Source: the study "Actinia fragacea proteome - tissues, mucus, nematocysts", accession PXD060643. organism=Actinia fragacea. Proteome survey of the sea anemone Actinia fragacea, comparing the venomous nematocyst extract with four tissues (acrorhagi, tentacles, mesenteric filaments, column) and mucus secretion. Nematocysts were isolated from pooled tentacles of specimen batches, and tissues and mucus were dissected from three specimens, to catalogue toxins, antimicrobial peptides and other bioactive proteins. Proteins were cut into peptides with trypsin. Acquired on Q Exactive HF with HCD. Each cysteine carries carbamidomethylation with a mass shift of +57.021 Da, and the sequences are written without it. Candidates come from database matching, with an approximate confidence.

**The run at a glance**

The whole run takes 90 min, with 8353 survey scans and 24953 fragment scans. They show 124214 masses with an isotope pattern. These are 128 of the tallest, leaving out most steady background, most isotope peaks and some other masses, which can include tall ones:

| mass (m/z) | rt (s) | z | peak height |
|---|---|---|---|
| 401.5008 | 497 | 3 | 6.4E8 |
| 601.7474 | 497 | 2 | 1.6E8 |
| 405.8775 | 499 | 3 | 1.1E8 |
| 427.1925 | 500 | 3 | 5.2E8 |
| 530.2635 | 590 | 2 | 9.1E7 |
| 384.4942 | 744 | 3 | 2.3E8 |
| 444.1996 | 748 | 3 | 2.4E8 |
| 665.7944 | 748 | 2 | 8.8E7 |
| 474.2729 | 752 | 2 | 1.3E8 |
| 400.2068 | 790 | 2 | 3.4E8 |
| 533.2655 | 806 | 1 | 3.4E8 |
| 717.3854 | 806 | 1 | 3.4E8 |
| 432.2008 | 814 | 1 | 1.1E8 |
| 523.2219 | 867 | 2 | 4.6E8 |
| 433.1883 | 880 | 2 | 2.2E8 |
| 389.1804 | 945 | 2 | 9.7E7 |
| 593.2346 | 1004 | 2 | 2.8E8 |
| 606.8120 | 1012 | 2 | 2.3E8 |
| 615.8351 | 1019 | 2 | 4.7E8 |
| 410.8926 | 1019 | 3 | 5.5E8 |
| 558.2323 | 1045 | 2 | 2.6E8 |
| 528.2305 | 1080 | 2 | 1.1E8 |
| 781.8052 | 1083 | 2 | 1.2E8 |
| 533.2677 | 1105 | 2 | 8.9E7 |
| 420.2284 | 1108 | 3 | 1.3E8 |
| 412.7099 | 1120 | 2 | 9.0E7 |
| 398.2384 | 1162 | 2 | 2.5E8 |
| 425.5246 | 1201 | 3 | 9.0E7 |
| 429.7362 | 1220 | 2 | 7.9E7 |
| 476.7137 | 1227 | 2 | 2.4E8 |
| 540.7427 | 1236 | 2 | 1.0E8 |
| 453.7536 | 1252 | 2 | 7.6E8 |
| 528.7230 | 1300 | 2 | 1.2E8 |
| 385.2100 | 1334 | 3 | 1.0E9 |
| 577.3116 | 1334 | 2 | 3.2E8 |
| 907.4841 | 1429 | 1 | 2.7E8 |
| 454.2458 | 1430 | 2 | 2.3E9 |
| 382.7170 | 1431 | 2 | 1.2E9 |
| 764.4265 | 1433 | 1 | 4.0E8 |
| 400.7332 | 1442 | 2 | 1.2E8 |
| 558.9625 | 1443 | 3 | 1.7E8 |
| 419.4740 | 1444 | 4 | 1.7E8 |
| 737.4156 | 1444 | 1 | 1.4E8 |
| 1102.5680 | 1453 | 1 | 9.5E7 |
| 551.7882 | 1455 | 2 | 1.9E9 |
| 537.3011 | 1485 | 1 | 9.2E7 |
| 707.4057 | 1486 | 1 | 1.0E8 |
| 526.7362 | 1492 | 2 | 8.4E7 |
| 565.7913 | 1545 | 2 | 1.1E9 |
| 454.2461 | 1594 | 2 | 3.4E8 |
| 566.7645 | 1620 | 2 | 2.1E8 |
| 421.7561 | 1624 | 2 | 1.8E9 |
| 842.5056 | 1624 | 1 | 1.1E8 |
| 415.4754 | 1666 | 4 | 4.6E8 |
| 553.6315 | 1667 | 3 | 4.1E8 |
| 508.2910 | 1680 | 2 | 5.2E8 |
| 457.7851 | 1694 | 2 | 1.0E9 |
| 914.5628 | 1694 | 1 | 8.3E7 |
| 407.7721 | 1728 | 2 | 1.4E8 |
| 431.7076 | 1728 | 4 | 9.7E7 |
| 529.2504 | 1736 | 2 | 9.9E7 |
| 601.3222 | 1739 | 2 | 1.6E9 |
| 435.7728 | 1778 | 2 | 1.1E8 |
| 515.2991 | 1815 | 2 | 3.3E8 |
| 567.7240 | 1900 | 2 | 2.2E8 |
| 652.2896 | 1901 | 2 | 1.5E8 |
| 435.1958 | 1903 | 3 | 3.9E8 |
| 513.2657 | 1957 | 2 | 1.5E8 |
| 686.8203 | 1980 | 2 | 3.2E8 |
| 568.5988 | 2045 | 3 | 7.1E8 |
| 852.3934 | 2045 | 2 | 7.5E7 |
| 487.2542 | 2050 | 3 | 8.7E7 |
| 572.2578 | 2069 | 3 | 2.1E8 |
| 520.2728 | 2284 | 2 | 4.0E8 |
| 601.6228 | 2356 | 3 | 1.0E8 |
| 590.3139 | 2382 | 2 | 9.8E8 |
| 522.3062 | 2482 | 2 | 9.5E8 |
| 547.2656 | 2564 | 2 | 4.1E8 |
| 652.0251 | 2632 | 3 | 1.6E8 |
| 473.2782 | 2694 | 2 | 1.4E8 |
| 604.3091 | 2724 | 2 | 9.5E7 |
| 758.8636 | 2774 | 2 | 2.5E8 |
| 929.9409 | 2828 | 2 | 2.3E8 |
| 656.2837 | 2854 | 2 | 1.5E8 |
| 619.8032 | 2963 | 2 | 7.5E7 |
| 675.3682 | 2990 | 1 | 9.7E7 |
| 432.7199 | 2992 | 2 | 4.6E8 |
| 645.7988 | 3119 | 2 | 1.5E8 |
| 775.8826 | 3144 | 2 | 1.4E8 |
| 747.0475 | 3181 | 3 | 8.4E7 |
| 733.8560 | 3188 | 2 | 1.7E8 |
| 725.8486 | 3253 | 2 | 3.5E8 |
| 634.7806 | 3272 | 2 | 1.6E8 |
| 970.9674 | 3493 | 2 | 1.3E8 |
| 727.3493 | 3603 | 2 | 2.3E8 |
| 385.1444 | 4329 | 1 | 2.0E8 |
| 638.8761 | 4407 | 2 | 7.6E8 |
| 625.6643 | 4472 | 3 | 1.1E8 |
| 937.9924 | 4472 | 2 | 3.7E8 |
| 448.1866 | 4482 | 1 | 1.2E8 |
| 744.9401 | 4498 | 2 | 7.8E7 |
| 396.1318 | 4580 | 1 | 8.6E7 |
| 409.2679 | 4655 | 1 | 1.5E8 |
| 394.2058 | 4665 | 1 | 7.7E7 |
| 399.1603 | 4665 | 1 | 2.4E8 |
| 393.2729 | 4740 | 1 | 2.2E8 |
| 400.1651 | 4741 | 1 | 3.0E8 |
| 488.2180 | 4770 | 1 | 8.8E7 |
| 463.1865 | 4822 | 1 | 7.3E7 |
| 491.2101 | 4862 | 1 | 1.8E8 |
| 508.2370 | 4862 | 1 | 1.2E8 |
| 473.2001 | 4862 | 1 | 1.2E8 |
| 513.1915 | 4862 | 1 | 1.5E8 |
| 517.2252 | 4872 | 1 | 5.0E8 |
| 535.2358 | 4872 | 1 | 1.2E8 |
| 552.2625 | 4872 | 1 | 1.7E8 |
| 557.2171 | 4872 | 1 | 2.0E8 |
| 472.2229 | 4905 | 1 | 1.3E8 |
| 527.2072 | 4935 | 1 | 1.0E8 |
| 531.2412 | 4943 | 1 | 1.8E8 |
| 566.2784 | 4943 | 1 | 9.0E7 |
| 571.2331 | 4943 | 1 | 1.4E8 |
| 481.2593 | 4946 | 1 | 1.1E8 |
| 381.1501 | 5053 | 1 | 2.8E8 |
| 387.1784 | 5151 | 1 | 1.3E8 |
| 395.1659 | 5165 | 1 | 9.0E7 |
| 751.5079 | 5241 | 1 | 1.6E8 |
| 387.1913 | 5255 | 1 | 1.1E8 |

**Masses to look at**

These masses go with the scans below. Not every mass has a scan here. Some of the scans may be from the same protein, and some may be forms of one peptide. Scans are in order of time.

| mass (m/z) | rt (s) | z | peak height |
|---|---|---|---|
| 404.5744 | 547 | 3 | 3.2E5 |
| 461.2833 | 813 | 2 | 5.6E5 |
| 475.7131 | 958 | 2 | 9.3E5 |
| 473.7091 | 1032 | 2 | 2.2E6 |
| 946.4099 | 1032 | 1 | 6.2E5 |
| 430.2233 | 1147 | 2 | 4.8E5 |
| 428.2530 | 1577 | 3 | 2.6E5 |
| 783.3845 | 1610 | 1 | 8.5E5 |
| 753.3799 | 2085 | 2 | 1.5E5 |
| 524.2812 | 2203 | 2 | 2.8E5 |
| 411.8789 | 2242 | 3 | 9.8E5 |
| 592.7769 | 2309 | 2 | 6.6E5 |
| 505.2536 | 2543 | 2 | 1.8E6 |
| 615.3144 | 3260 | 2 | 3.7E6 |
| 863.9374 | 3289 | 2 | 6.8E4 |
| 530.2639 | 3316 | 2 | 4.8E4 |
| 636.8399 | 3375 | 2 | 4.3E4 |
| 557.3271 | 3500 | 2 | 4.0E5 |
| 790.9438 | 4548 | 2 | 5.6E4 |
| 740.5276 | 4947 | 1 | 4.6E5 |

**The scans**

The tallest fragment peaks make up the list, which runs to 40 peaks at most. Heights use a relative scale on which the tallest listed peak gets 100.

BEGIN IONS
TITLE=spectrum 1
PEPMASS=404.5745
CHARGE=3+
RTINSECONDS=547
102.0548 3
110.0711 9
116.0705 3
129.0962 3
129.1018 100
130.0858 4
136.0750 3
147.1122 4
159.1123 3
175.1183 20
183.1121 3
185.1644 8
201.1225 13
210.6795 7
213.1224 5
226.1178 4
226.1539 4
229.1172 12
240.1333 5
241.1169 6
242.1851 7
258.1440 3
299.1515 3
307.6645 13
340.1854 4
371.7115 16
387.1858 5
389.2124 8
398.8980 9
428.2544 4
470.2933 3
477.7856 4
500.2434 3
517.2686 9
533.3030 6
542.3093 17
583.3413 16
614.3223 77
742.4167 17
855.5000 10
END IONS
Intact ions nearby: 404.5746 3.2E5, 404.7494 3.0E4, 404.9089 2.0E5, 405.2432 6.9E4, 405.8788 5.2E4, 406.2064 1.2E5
Assigned peaks: 175.1183 [y(1) +R], 389.2124 [y(3) +VD], 517.2686 [y(4) +Q], 614.3223 [y(5) +P], 307.6645 [y(5)^2], 742.4167 [y(6) +K], 371.7115 [y(6)^2], 855.5000 [y(7) +I], 428.2544 [y(7)^2], 477.7856 [y(8)^2 +V], 542.3093 [y(9)^2 +E], 258.1440 [b(2) +KE], 470.2933 [b(4) +VI], 500.2434 [y(4)-NH3], 299.1515 [y(5)-NH3^2], 533.3030 [y(9)-H2O^2], 240.1333 [b(2)-H2O], 241.1169 [b(2)-NH3], 340.1854 [b(3)-NH3], 398.8980 [parent-NH3^3], 201.1225 [int(EV-CO)], 226.1178 [int(PQ)], 226.1539 [int(KP)], 229.1172 [int(EV)], 242.1851 [int(IK)], 102.0548 [imm E]
Interpretation: KEVIKPQVDR 0.99
Source protein: Adenosylhomocysteinase (LOC116299112, A0A6P8I4X0, Actinia tenebrosa)

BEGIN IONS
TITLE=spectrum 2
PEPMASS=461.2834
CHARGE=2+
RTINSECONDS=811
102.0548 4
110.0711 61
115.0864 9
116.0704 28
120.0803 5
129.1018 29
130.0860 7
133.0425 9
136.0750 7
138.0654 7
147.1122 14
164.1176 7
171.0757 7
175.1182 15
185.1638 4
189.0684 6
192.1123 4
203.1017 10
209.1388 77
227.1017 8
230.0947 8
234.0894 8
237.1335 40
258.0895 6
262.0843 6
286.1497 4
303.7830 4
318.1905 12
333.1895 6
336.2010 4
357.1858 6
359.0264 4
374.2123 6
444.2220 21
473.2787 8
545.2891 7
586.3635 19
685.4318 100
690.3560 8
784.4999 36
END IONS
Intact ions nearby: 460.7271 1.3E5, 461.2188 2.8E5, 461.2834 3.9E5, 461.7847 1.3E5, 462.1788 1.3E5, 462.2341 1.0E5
Assigned peaks: 175.1182 [y(1) +R], 374.2123 [y(3) +AQ], 473.2787 [y(4) +V], 586.3635 [y(5) +L], 685.4318 [y(6) +V], 784.4999 [y(7) +V], 237.1335 [b(2) +HV], 336.2010 [b(3) +V], 286.1497 [y(2)-NH3], 357.1858 [y(3)-NH3], 318.1905 [b(3)-H2O], 209.1388 [a(2)], 110.0711 [imm H]
Interpretation: HVVLVAQR 0.99
Source protein: 40S ribosomal protein S7 (LOC116296372, A0A6P8HXZ5, Actinia tenebrosa)

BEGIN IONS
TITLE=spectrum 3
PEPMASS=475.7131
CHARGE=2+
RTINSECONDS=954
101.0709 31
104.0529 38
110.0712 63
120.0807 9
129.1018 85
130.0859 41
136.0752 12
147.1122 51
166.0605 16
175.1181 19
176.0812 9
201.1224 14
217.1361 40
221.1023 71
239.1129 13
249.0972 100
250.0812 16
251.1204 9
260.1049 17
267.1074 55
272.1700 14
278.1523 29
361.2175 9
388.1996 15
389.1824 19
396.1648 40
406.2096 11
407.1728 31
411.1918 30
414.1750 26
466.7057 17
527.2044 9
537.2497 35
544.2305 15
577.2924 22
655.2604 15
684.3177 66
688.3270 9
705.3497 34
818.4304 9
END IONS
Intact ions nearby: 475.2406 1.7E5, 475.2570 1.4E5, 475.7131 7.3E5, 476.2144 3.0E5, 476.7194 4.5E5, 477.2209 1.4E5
Assigned peaks: 147.1122 [y(1) +K], 278.1523 [y(2) +M], 406.2096 [y(3) +Q], 537.2497 [y(4) +M], 684.3177 [y(5) +F], 411.1918 [y(6)^2 +H], 267.1074 [b(2) +EH], 414.1750 [b(3) +F], 129.1018 [y(1)-H2O], 130.0859 [y(1)-NH3], 388.1996 [y(3)-H2O], 389.1824 [y(3)-NH3], 249.0972 [b(2)-H2O], 396.1648 [b(3)-H2O], 527.2044 [b(4)-H2O], 655.2604 [b(5)-H2O], 239.1129 [a(2)], 466.7057 [parent-H2O^2], 260.1049 [int(MQ)], 407.1728 [int(FMQ)], 544.2305 [int(HFMQ)], 101.0709 [imm Q], 104.0529 [imm M], 110.0712 [imm H], 120.0807 [imm F]
Interpretation: EHFMQMK 0.99
Source protein: Adenosylhomocysteinase (LOC116299112, A0A6P8I4X0, Actinia tenebrosa)

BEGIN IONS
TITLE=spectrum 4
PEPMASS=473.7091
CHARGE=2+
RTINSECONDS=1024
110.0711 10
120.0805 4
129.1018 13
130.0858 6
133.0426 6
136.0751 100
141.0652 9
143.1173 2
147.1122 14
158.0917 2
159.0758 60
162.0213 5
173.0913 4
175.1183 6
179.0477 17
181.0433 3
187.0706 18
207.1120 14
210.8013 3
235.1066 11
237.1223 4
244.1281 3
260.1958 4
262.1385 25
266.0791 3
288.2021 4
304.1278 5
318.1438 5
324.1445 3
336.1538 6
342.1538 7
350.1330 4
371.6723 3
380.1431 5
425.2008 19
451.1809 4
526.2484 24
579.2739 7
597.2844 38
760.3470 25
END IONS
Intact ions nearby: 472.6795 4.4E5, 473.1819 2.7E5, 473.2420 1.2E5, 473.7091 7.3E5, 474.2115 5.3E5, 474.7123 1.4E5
Assigned peaks: 147.1122 [y(1) +K], 262.1385 [y(2) +D], 425.2008 [y(3) +Y], 526.2484 [y(4) +T], 597.2844 [y(5) +A], 760.3470 [y(6) +Y], 187.0706 [b(2) +DA], 350.1330 [b(3) +Y], 129.1018 [y(1)-H2O], 130.0858 [y(1)-NH3], 244.1281 [y(2)-H2O], 579.2739 [y(5)-H2O], 371.6723 [y(6)-H2O^2], 159.0758 [a(2)], 173.0913 [int(AT)], 207.1120 [int(AY-CO)], 235.1066 [int(AY)], 318.1438 [int(YAT-H2O)], 336.1538 [int(YAT)], 380.1431 [int(TYD)], 451.1809 [int(ATYD)], 136.0751 [imm Y]
Interpretation: DAYATYDK 0.99
Source protein: Hemicentin-1-like (LOC116287748, A0A6P8HCN0, Actinia tenebrosa)

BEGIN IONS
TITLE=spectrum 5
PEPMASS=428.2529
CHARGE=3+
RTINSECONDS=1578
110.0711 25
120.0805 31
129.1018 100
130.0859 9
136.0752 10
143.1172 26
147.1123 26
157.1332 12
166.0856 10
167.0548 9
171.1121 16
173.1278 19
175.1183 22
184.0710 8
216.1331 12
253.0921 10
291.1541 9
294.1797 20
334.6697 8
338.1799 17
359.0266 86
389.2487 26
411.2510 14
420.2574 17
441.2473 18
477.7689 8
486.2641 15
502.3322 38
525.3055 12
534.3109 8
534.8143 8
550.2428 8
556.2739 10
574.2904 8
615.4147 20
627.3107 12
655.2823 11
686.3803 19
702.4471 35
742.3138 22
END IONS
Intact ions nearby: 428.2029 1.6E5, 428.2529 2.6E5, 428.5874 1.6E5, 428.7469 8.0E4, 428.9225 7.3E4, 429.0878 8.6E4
Assigned peaks: 147.1123 [y(1) +K], 420.2574 [y(6)^2], 477.7689 [y(7)^2 +D], 534.3109 [y(8)^2 +L], 216.1331 [b(2) +KS], 129.1018 [y(1)-H2O], 130.0859 [y(1)-NH3], 525.3055 [y(8)-H2O^2], 686.3803 [b(6)-H2O], 120.0805 [imm F], 136.0752 [imm Y], 534.8143 [y(8)^2 13C]
Interpretation: KSLDLFRLYK 0.90
Source protein: Lysine-specific demethylase rbr-2 (LOC116305844, A0A6P8IX13, Actinia tenebrosa)

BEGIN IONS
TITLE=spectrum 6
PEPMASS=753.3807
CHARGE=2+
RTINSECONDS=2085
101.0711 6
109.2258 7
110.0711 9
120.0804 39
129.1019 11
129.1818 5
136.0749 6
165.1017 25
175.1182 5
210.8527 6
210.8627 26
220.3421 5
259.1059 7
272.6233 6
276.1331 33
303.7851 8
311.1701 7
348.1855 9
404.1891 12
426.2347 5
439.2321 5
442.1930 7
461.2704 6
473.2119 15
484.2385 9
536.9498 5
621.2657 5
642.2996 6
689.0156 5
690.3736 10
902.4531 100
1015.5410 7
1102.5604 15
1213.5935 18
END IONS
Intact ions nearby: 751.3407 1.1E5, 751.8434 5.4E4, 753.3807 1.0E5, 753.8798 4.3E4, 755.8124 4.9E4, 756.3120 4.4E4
Assigned peaks: 348.1855 [y(4)], 461.2704 [y(5) +L], 690.3736 [y(7) +TQ], 902.4531 [y(9) +PD], 1015.5410 [y(10) +I], 1102.5604 [y(11) +S], 276.1331 [b(2) +FQ], 404.1891 [b(3) +Q], 129.1019 [y(1)-H2O], 1213.5935 [y(12)-NH3], 259.1059 [b(2)-NH3], 473.2119 [b(4)-H2O], 426.2347 [int(QSIP)], 442.1930 [int(PDTQ)], 101.0711 [imm Q], 120.0804 [imm F]
Interpretation: FQQSIPDTQLSGGK 0.99
Source protein: WD repeat-containing protein 54-like (LOC116303438, A0A6P8IP70, Actinia tenebrosa)

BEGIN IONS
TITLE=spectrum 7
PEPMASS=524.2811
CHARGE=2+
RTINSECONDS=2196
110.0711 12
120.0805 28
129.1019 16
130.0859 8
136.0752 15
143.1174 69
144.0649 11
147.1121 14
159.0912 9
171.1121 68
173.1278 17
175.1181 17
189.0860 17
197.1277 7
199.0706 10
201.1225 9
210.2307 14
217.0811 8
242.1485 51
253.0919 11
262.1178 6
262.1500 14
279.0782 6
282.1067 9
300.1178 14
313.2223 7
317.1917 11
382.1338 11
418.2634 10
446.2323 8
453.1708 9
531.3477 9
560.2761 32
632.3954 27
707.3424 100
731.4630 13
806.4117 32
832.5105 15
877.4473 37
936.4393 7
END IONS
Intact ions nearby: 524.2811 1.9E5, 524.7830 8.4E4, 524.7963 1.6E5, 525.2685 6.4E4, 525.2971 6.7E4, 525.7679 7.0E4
Assigned peaks: 175.1181 [y(1) +R], 317.1917 [y(3) +AA], 446.2323 [y(4) +E], 560.2761 [y(5) +N], 707.3424 [y(6) +F], 806.4117 [y(7) +V], 877.4473 [y(8) +A], 171.1121 [b(2) +GL], 242.1485 [b(3) +A], 143.1174 [a(2)], 262.1178 [int(FN)], 120.0805 [imm F]
Interpretation: GLAVFNEAAR 0.99
Source protein: Arachidonate 5-lipoxygenase-like (LOC116304967, A0A6P8IUB4, Actinia tenebrosa)

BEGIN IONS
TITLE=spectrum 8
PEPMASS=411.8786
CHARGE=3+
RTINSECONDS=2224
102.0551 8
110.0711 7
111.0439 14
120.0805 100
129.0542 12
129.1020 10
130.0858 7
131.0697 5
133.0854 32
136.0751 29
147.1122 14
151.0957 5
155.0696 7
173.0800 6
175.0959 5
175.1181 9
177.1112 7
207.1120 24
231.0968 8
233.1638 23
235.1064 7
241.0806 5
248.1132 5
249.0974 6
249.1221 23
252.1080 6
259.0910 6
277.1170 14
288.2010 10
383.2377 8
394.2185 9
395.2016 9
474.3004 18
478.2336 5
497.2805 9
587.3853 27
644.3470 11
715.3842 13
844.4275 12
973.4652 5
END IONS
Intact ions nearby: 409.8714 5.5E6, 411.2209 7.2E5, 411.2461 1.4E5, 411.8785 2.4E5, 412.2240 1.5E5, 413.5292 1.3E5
Assigned peaks: 147.1122 [y(1) +K], 383.2377 [y(3) +HV], 497.2805 [y(4) +N], 644.3470 [y(5) +F], 715.3842 [y(6) +A], 844.4275 [y(7) +E], 973.4652 [y(8) +E], 129.1020 [y(1)-H2O], 130.0858 [y(1)-NH3], 478.2336 [y(8)-H2O^2], 233.1638 [a(2)], 102.0551 [imm E], 110.0711 [imm H], 120.0805 [imm F]
Interpretation: LFEEAFNHVK 0.99
Source protein: Alanine--glyoxylate aminotransferase (LOC116300507, A0A6P8ICF4, Actinia tenebrosa)

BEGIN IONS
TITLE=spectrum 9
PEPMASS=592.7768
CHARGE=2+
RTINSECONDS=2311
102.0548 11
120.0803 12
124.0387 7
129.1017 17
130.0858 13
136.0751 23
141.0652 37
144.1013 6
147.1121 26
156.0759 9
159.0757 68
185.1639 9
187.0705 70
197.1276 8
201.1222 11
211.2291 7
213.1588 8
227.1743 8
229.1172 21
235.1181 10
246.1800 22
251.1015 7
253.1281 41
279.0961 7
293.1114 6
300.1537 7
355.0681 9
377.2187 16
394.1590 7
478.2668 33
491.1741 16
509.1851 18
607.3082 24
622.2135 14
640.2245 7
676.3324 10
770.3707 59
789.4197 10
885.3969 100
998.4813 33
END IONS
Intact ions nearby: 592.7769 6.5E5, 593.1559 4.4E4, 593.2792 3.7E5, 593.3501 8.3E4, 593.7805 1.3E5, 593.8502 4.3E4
Assigned peaks: 147.1121 [y(1) +K], 246.1800 [y(2) +V], 377.2187 [y(3) +M], 478.2668 [y(4) +T], 607.3082 [y(5) +E], 770.3707 [y(6) +Y], 885.3969 [y(7) +D], 998.4813 [y(8) +I], 187.0705 [b(2) +GE], 300.1537 [b(3) +I], 129.1017 [y(1)-H2O], 130.0858 [y(1)-NH3], 159.0757 [a(2)], 201.1222 [int(ID-CO)], 229.1172 [int(ID)], 251.1015 [int(DY-CO)], 279.0961 [int(DY)], 293.1114 [int(YE)], 394.1590 [int(YET)], 509.1851 [int(DYET)], 102.0548 [imm E], 136.0751 [imm Y]
Interpretation: GEIDYETMVK 0.99
Source protein: Myosin-2 essential light chain-like (LOC116291873, A0A6P8HQL0, Actinia tenebrosa)

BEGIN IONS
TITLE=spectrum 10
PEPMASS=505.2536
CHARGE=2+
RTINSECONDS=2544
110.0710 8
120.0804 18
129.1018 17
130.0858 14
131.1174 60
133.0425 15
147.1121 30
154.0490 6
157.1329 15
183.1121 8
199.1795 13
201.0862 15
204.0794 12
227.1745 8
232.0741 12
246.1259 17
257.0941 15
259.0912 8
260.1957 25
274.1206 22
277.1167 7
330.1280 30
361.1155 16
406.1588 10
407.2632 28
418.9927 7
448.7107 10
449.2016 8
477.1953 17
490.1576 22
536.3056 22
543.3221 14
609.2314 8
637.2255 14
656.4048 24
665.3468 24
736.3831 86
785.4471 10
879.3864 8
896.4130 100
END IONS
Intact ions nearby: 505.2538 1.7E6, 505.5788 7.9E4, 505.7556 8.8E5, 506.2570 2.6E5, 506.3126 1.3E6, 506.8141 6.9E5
Assigned peaks: 147.1121 [y(1) +K], 260.1957 [y(2) +L], 407.2632 [y(3) +F], 536.3056 [y(4) +E], 665.3468 [y(5) +E], 736.3831 [y(6) +A], 896.4130 [y(7) +C], 448.7107 [y(7)^2], 274.1206 [b(2) +IC], 129.1018 [y(1)-H2O], 130.0858 [y(1)-NH3], 879.3864 [y(7)-NH3], 246.1259 [a(2)], 201.0862 [int(AE)], 204.0794 [int(CA-CO)], 232.0741 [int(CA)], 259.0912 [int(EE)], 277.1167 [int(EF)], 330.1280 [int(AEE)], 361.1155 [int(CAE)], 406.1588 [int(EEF)], 477.1953 [int(AEEF)], 490.1576 [int(CAEE)], 120.0804 [imm F], 133.0425 [imm C(cam)]
Interpretation: ICAEEFLK 0.99
Source protein: Actin-related protein 2/3 complex subunit 4 (LOC116294577, A0A6P8HZG8, Actinia tenebrosa)

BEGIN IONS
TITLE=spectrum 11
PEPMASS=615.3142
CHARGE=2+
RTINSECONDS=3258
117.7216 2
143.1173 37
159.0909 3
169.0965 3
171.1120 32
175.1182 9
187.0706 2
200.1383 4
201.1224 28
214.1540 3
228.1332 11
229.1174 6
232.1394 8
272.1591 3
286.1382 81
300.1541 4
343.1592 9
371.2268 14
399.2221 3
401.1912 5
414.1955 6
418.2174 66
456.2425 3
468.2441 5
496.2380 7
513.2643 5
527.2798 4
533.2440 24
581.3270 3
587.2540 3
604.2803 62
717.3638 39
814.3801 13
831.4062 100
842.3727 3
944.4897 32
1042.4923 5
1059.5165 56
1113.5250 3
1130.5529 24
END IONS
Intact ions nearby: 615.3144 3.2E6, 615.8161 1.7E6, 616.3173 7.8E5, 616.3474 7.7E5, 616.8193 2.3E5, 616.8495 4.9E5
Assigned peaks: 175.1182 [y(1) +R], 232.1394 [y(2) +G], 418.2174 [y(3) +W], 533.2440 [y(4) +D], 604.2803 [y(5) +A], 717.3638 [y(6) +L], 831.4062 [y(7) +N], 944.4897 [y(8) +I], 1059.5165 [y(9) +D], 1130.5529 [y(10) +A], 171.1120 [b(2) +VA], 286.1382 [b(3) +D], 399.2221 [b(4) +I], 513.2643 [b(5) +N], 401.1912 [y(3)-NH3], 587.2540 [y(5)-NH3], 814.3801 [y(7)-NH3], 1042.4923 [y(9)-NH3], 1113.5250 [y(10)-NH3], 496.2380 [b(5)-NH3], 143.1173 [a(2)], 371.2268 [a(4)], 187.0706 [int(AD)], 200.1383 [int(IN-CO)], 201.1224 [int(DI-CO)], 228.1332 [int(IN)], 229.1174 [int(DI)], 300.1541 [int(ADI)], 343.1592 [int(DIN)], 414.1955 [int(ADIN)], 456.2425 [int(DINL)], 159.0909 [imm W]
Interpretation: VADINLADWGR 0.99
Source protein: Adenosylhomocysteinase (LOC116299112, A0A6P8I4X0, Actinia tenebrosa)

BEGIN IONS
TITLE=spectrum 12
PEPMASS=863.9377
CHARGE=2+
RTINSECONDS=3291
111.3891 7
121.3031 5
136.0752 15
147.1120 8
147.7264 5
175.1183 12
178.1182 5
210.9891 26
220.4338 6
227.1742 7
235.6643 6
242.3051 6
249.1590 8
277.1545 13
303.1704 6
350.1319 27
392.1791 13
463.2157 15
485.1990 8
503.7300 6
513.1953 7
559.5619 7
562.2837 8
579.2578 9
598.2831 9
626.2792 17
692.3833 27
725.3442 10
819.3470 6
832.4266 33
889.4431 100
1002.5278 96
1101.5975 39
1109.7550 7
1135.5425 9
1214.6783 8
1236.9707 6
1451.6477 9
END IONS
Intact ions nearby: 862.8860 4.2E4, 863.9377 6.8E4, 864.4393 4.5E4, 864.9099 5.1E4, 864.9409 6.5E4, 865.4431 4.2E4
Assigned peaks: 175.1183 [y(1) +R], 832.4266 [y(10)], 889.4431 [y(11) +G], 1002.5278 [y(12) +I], 1101.5975 [y(13) +V], 1214.6783 [y(14) +L], 350.1319 [b(3) +AYD], 513.1953 [b(4) +Y], 626.2792 [b(5) +L], 725.3442 [b(6) +V], 1135.5425 [b(12)-H2O], 485.1990 [a(4)], 598.2831 [a(5)], 249.1590 [int(YL-CO)], 277.1545 [int(YL)], 392.1791 [int(DYL)], 136.0752 [imm Y]
Interpretation: AYDYLVIGGGSGGIASAR 0.90
Source protein: Glutathione reductase (LOC116289952, A0A6P8HCF5, Actinia tenebrosa)

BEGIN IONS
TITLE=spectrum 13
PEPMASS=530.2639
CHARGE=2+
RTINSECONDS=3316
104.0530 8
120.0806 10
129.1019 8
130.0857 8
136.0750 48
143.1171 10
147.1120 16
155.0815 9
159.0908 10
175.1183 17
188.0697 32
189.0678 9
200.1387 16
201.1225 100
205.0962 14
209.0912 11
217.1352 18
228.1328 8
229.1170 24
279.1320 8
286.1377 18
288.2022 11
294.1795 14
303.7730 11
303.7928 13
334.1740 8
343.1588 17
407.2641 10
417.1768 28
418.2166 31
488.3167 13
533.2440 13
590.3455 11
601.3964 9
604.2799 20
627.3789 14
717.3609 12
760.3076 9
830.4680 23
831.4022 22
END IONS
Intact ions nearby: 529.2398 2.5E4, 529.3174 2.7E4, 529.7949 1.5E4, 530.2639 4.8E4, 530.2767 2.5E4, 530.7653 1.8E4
Compared with scan 11, this peptide measures about 170.10 Da lighter. The peaks in common include that scan's y(1), y(3), y(4), y(5), y(6) and y(7). Moved by the same mass: that scan's b(4) to 229.1170 (b(2) here), b(5) to 343.1588 (b(3) here).
Assigned peaks: 175.1183 [y(1) +R], 418.2166 [y(3) +WG], 533.2440 [y(4) +D], 604.2799 [y(5) +A], 717.3609 [y(6) +L], 831.4022 [y(7) +N], 229.1170 [b(2) +DI], 343.1588 [b(3) +N], 201.1225 [a(2)], 159.0908 [imm W]
Interpretation: DINLADWGR 0.99
Source protein: Adenosylhomocysteinase (LOC116299112, A0A6P8I4X0, Actinia tenebrosa)

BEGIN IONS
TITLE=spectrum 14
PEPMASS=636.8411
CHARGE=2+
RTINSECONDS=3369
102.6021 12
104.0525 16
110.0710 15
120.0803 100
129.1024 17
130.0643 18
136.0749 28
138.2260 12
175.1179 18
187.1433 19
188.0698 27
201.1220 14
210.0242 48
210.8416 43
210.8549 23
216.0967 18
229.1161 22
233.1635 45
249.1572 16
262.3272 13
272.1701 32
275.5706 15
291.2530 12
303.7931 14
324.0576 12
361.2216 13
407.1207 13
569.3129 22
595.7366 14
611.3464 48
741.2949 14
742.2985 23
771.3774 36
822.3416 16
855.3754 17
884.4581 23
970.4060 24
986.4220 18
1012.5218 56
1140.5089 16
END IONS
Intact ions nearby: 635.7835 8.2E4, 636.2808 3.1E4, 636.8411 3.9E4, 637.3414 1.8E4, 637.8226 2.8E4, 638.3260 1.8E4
Assigned peaks: 175.1179 [y(1) +R], 272.1701 [y(2) +P], 611.3464 [y(5) +PLE], 771.3774 [y(6) +C], 884.4581 [y(7) +L], 1012.5218 [y(9) +GA], 233.1635 [a(2)], 120.0803 [imm F]
Interpretation: LFGALCPLEPR 0.90
Source protein: AP-3 complex subunit delta (LOC116301682, A0A6P8IID1, Actinia tenebrosa)

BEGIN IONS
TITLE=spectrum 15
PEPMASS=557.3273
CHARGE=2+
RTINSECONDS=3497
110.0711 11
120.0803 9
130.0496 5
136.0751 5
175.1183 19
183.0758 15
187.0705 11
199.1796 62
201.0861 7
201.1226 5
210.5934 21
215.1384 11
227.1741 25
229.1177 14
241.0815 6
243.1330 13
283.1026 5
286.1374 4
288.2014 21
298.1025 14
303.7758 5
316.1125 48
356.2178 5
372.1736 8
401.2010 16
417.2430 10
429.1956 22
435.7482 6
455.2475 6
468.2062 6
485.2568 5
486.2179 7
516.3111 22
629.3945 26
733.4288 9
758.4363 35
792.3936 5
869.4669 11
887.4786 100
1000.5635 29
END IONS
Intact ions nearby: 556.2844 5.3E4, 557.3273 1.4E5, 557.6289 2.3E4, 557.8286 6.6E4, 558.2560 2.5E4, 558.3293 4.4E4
Assigned peaks: 175.1183 [y(1) +R], 288.2014 [y(2) +L], 417.2430 [y(3) +E], 516.3111 [y(4) +V], 629.3945 [y(5) +L], 758.4363 [y(6) +E], 887.4786 [y(7) +E], 1000.5635 [y(8) +L], 227.1741 [b(2) +IL], 356.2178 [b(3) +E], 485.2568 [b(4) +E], 869.4669 [y(7)-H2O], 199.1796 [a(2)], 201.1226 [int(VE-CO)], 215.1384 [int(LE-CO)], 229.1177 [int(VE)], 243.1330 [int(LE)], 372.1736 [int(LEE)]
Interpretation: ILEELVELR 0.99
Source protein: Thimet oligopeptidase-like (LOC116297513, A0A6P8HZ08, Actinia tenebrosa)

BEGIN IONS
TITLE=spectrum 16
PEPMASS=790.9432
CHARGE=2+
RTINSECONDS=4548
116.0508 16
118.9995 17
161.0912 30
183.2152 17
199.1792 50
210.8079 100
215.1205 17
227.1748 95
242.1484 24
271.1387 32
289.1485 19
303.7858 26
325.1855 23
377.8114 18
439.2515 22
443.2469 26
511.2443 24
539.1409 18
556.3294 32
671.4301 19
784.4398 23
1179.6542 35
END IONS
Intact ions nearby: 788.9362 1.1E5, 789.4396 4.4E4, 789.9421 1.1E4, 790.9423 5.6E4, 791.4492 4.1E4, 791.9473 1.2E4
Assigned peaks: 161.0912 [y(2) +AA], 289.1485 [y(3) +Q], 227.1748 [b(2) +IL], 556.3294 [b(5) +VTE], 784.4398 [b(7) +ID], 1179.6542 [b(11)], 271.1387 [y(3)-H2O], 199.1792 [a(2)], 242.1484 [int(LQ)], 325.1855 [int(PIN)], 439.2515 [int(IDPI)], 443.2469 [int(LVTE)]
Interpretation: ILVTEIDPINALQAA 0.90
Source protein: Adenosylhomocysteinase (LOC116299112, A0A6P8I4X0, Actinia tenebrosa)

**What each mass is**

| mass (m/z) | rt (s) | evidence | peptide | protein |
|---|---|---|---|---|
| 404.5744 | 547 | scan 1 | KEVIKPQVDR | Adenosylhomocysteinase (A0A6P8I4X0) |
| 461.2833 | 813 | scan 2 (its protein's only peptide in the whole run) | HVVLVAQR | 40S ribosomal protein S7 (A0A6P8HXZ5) (rests on one peptide) |
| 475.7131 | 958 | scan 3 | EHFMQMK | Adenosylhomocysteinase (A0A6P8I4X0) |
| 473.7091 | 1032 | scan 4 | DAYATYDK | Hemicentin-1-like (A0A6P8HCN0) |
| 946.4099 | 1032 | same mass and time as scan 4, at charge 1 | DAYATYDK | Hemicentin-1-like (A0A6P8HCN0) |
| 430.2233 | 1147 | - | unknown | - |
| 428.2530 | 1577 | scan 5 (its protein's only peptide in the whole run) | KSLDLFRLYK | Lysine-specific demethylase rbr-2 (A0A6P8IX13) (rests on one peptide) |
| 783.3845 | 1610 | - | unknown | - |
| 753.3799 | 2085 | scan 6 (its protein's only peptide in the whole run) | FQQSIPDTQLSGGK | WD repeat-containing protein 54-like (A0A6P8IP70) (rests on one peptide) |
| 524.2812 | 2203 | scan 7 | GLAVFNEAAR | Arachidonate 5-lipoxygenase-like (A0A6P8IUB4) |
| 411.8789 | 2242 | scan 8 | LFEEAFNHVK | Alanine--glyoxylate aminotransferase (A0A6P8ICF4) |
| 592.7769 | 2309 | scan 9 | GEIDYETMVK | Myosin-2 essential light chain-like (A0A6P8HQL0) |
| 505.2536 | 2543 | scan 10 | ICAEEFLK | Actin-related protein 2/3 complex subunit 4 (A0A6P8HZG8) |
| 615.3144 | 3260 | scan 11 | VADINLADWGR | Adenosylhomocysteinase (A0A6P8I4X0) |
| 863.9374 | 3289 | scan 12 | AYDYLVIGGGSGGIASAR | Glutathione reductase (A0A6P8HCF5) |
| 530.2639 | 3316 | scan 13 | DINLADWGR | Adenosylhomocysteinase (A0A6P8I4X0) |
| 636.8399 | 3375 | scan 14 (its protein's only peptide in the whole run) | LFGALCPLEPR | AP-3 complex subunit delta (A0A6P8IID1) (rests on one peptide) |
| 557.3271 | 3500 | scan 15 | ILEELVELR | Thimet oligopeptidase-like (A0A6P8HZ08) |
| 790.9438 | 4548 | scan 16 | ILVTEIDPINALQAA | Adenosylhomocysteinase (A0A6P8I4X0) |
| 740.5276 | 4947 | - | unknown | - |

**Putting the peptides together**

- Scans 1, 3, 11, 13 and 16: 5 peptides of Adenosylhomocysteinase (LOC116299112, A0A6P8I4X0, Actinia tenebrosa). These scans cover residues 11-21, 242-256, 288-294 and 320-329 of its 434 residues.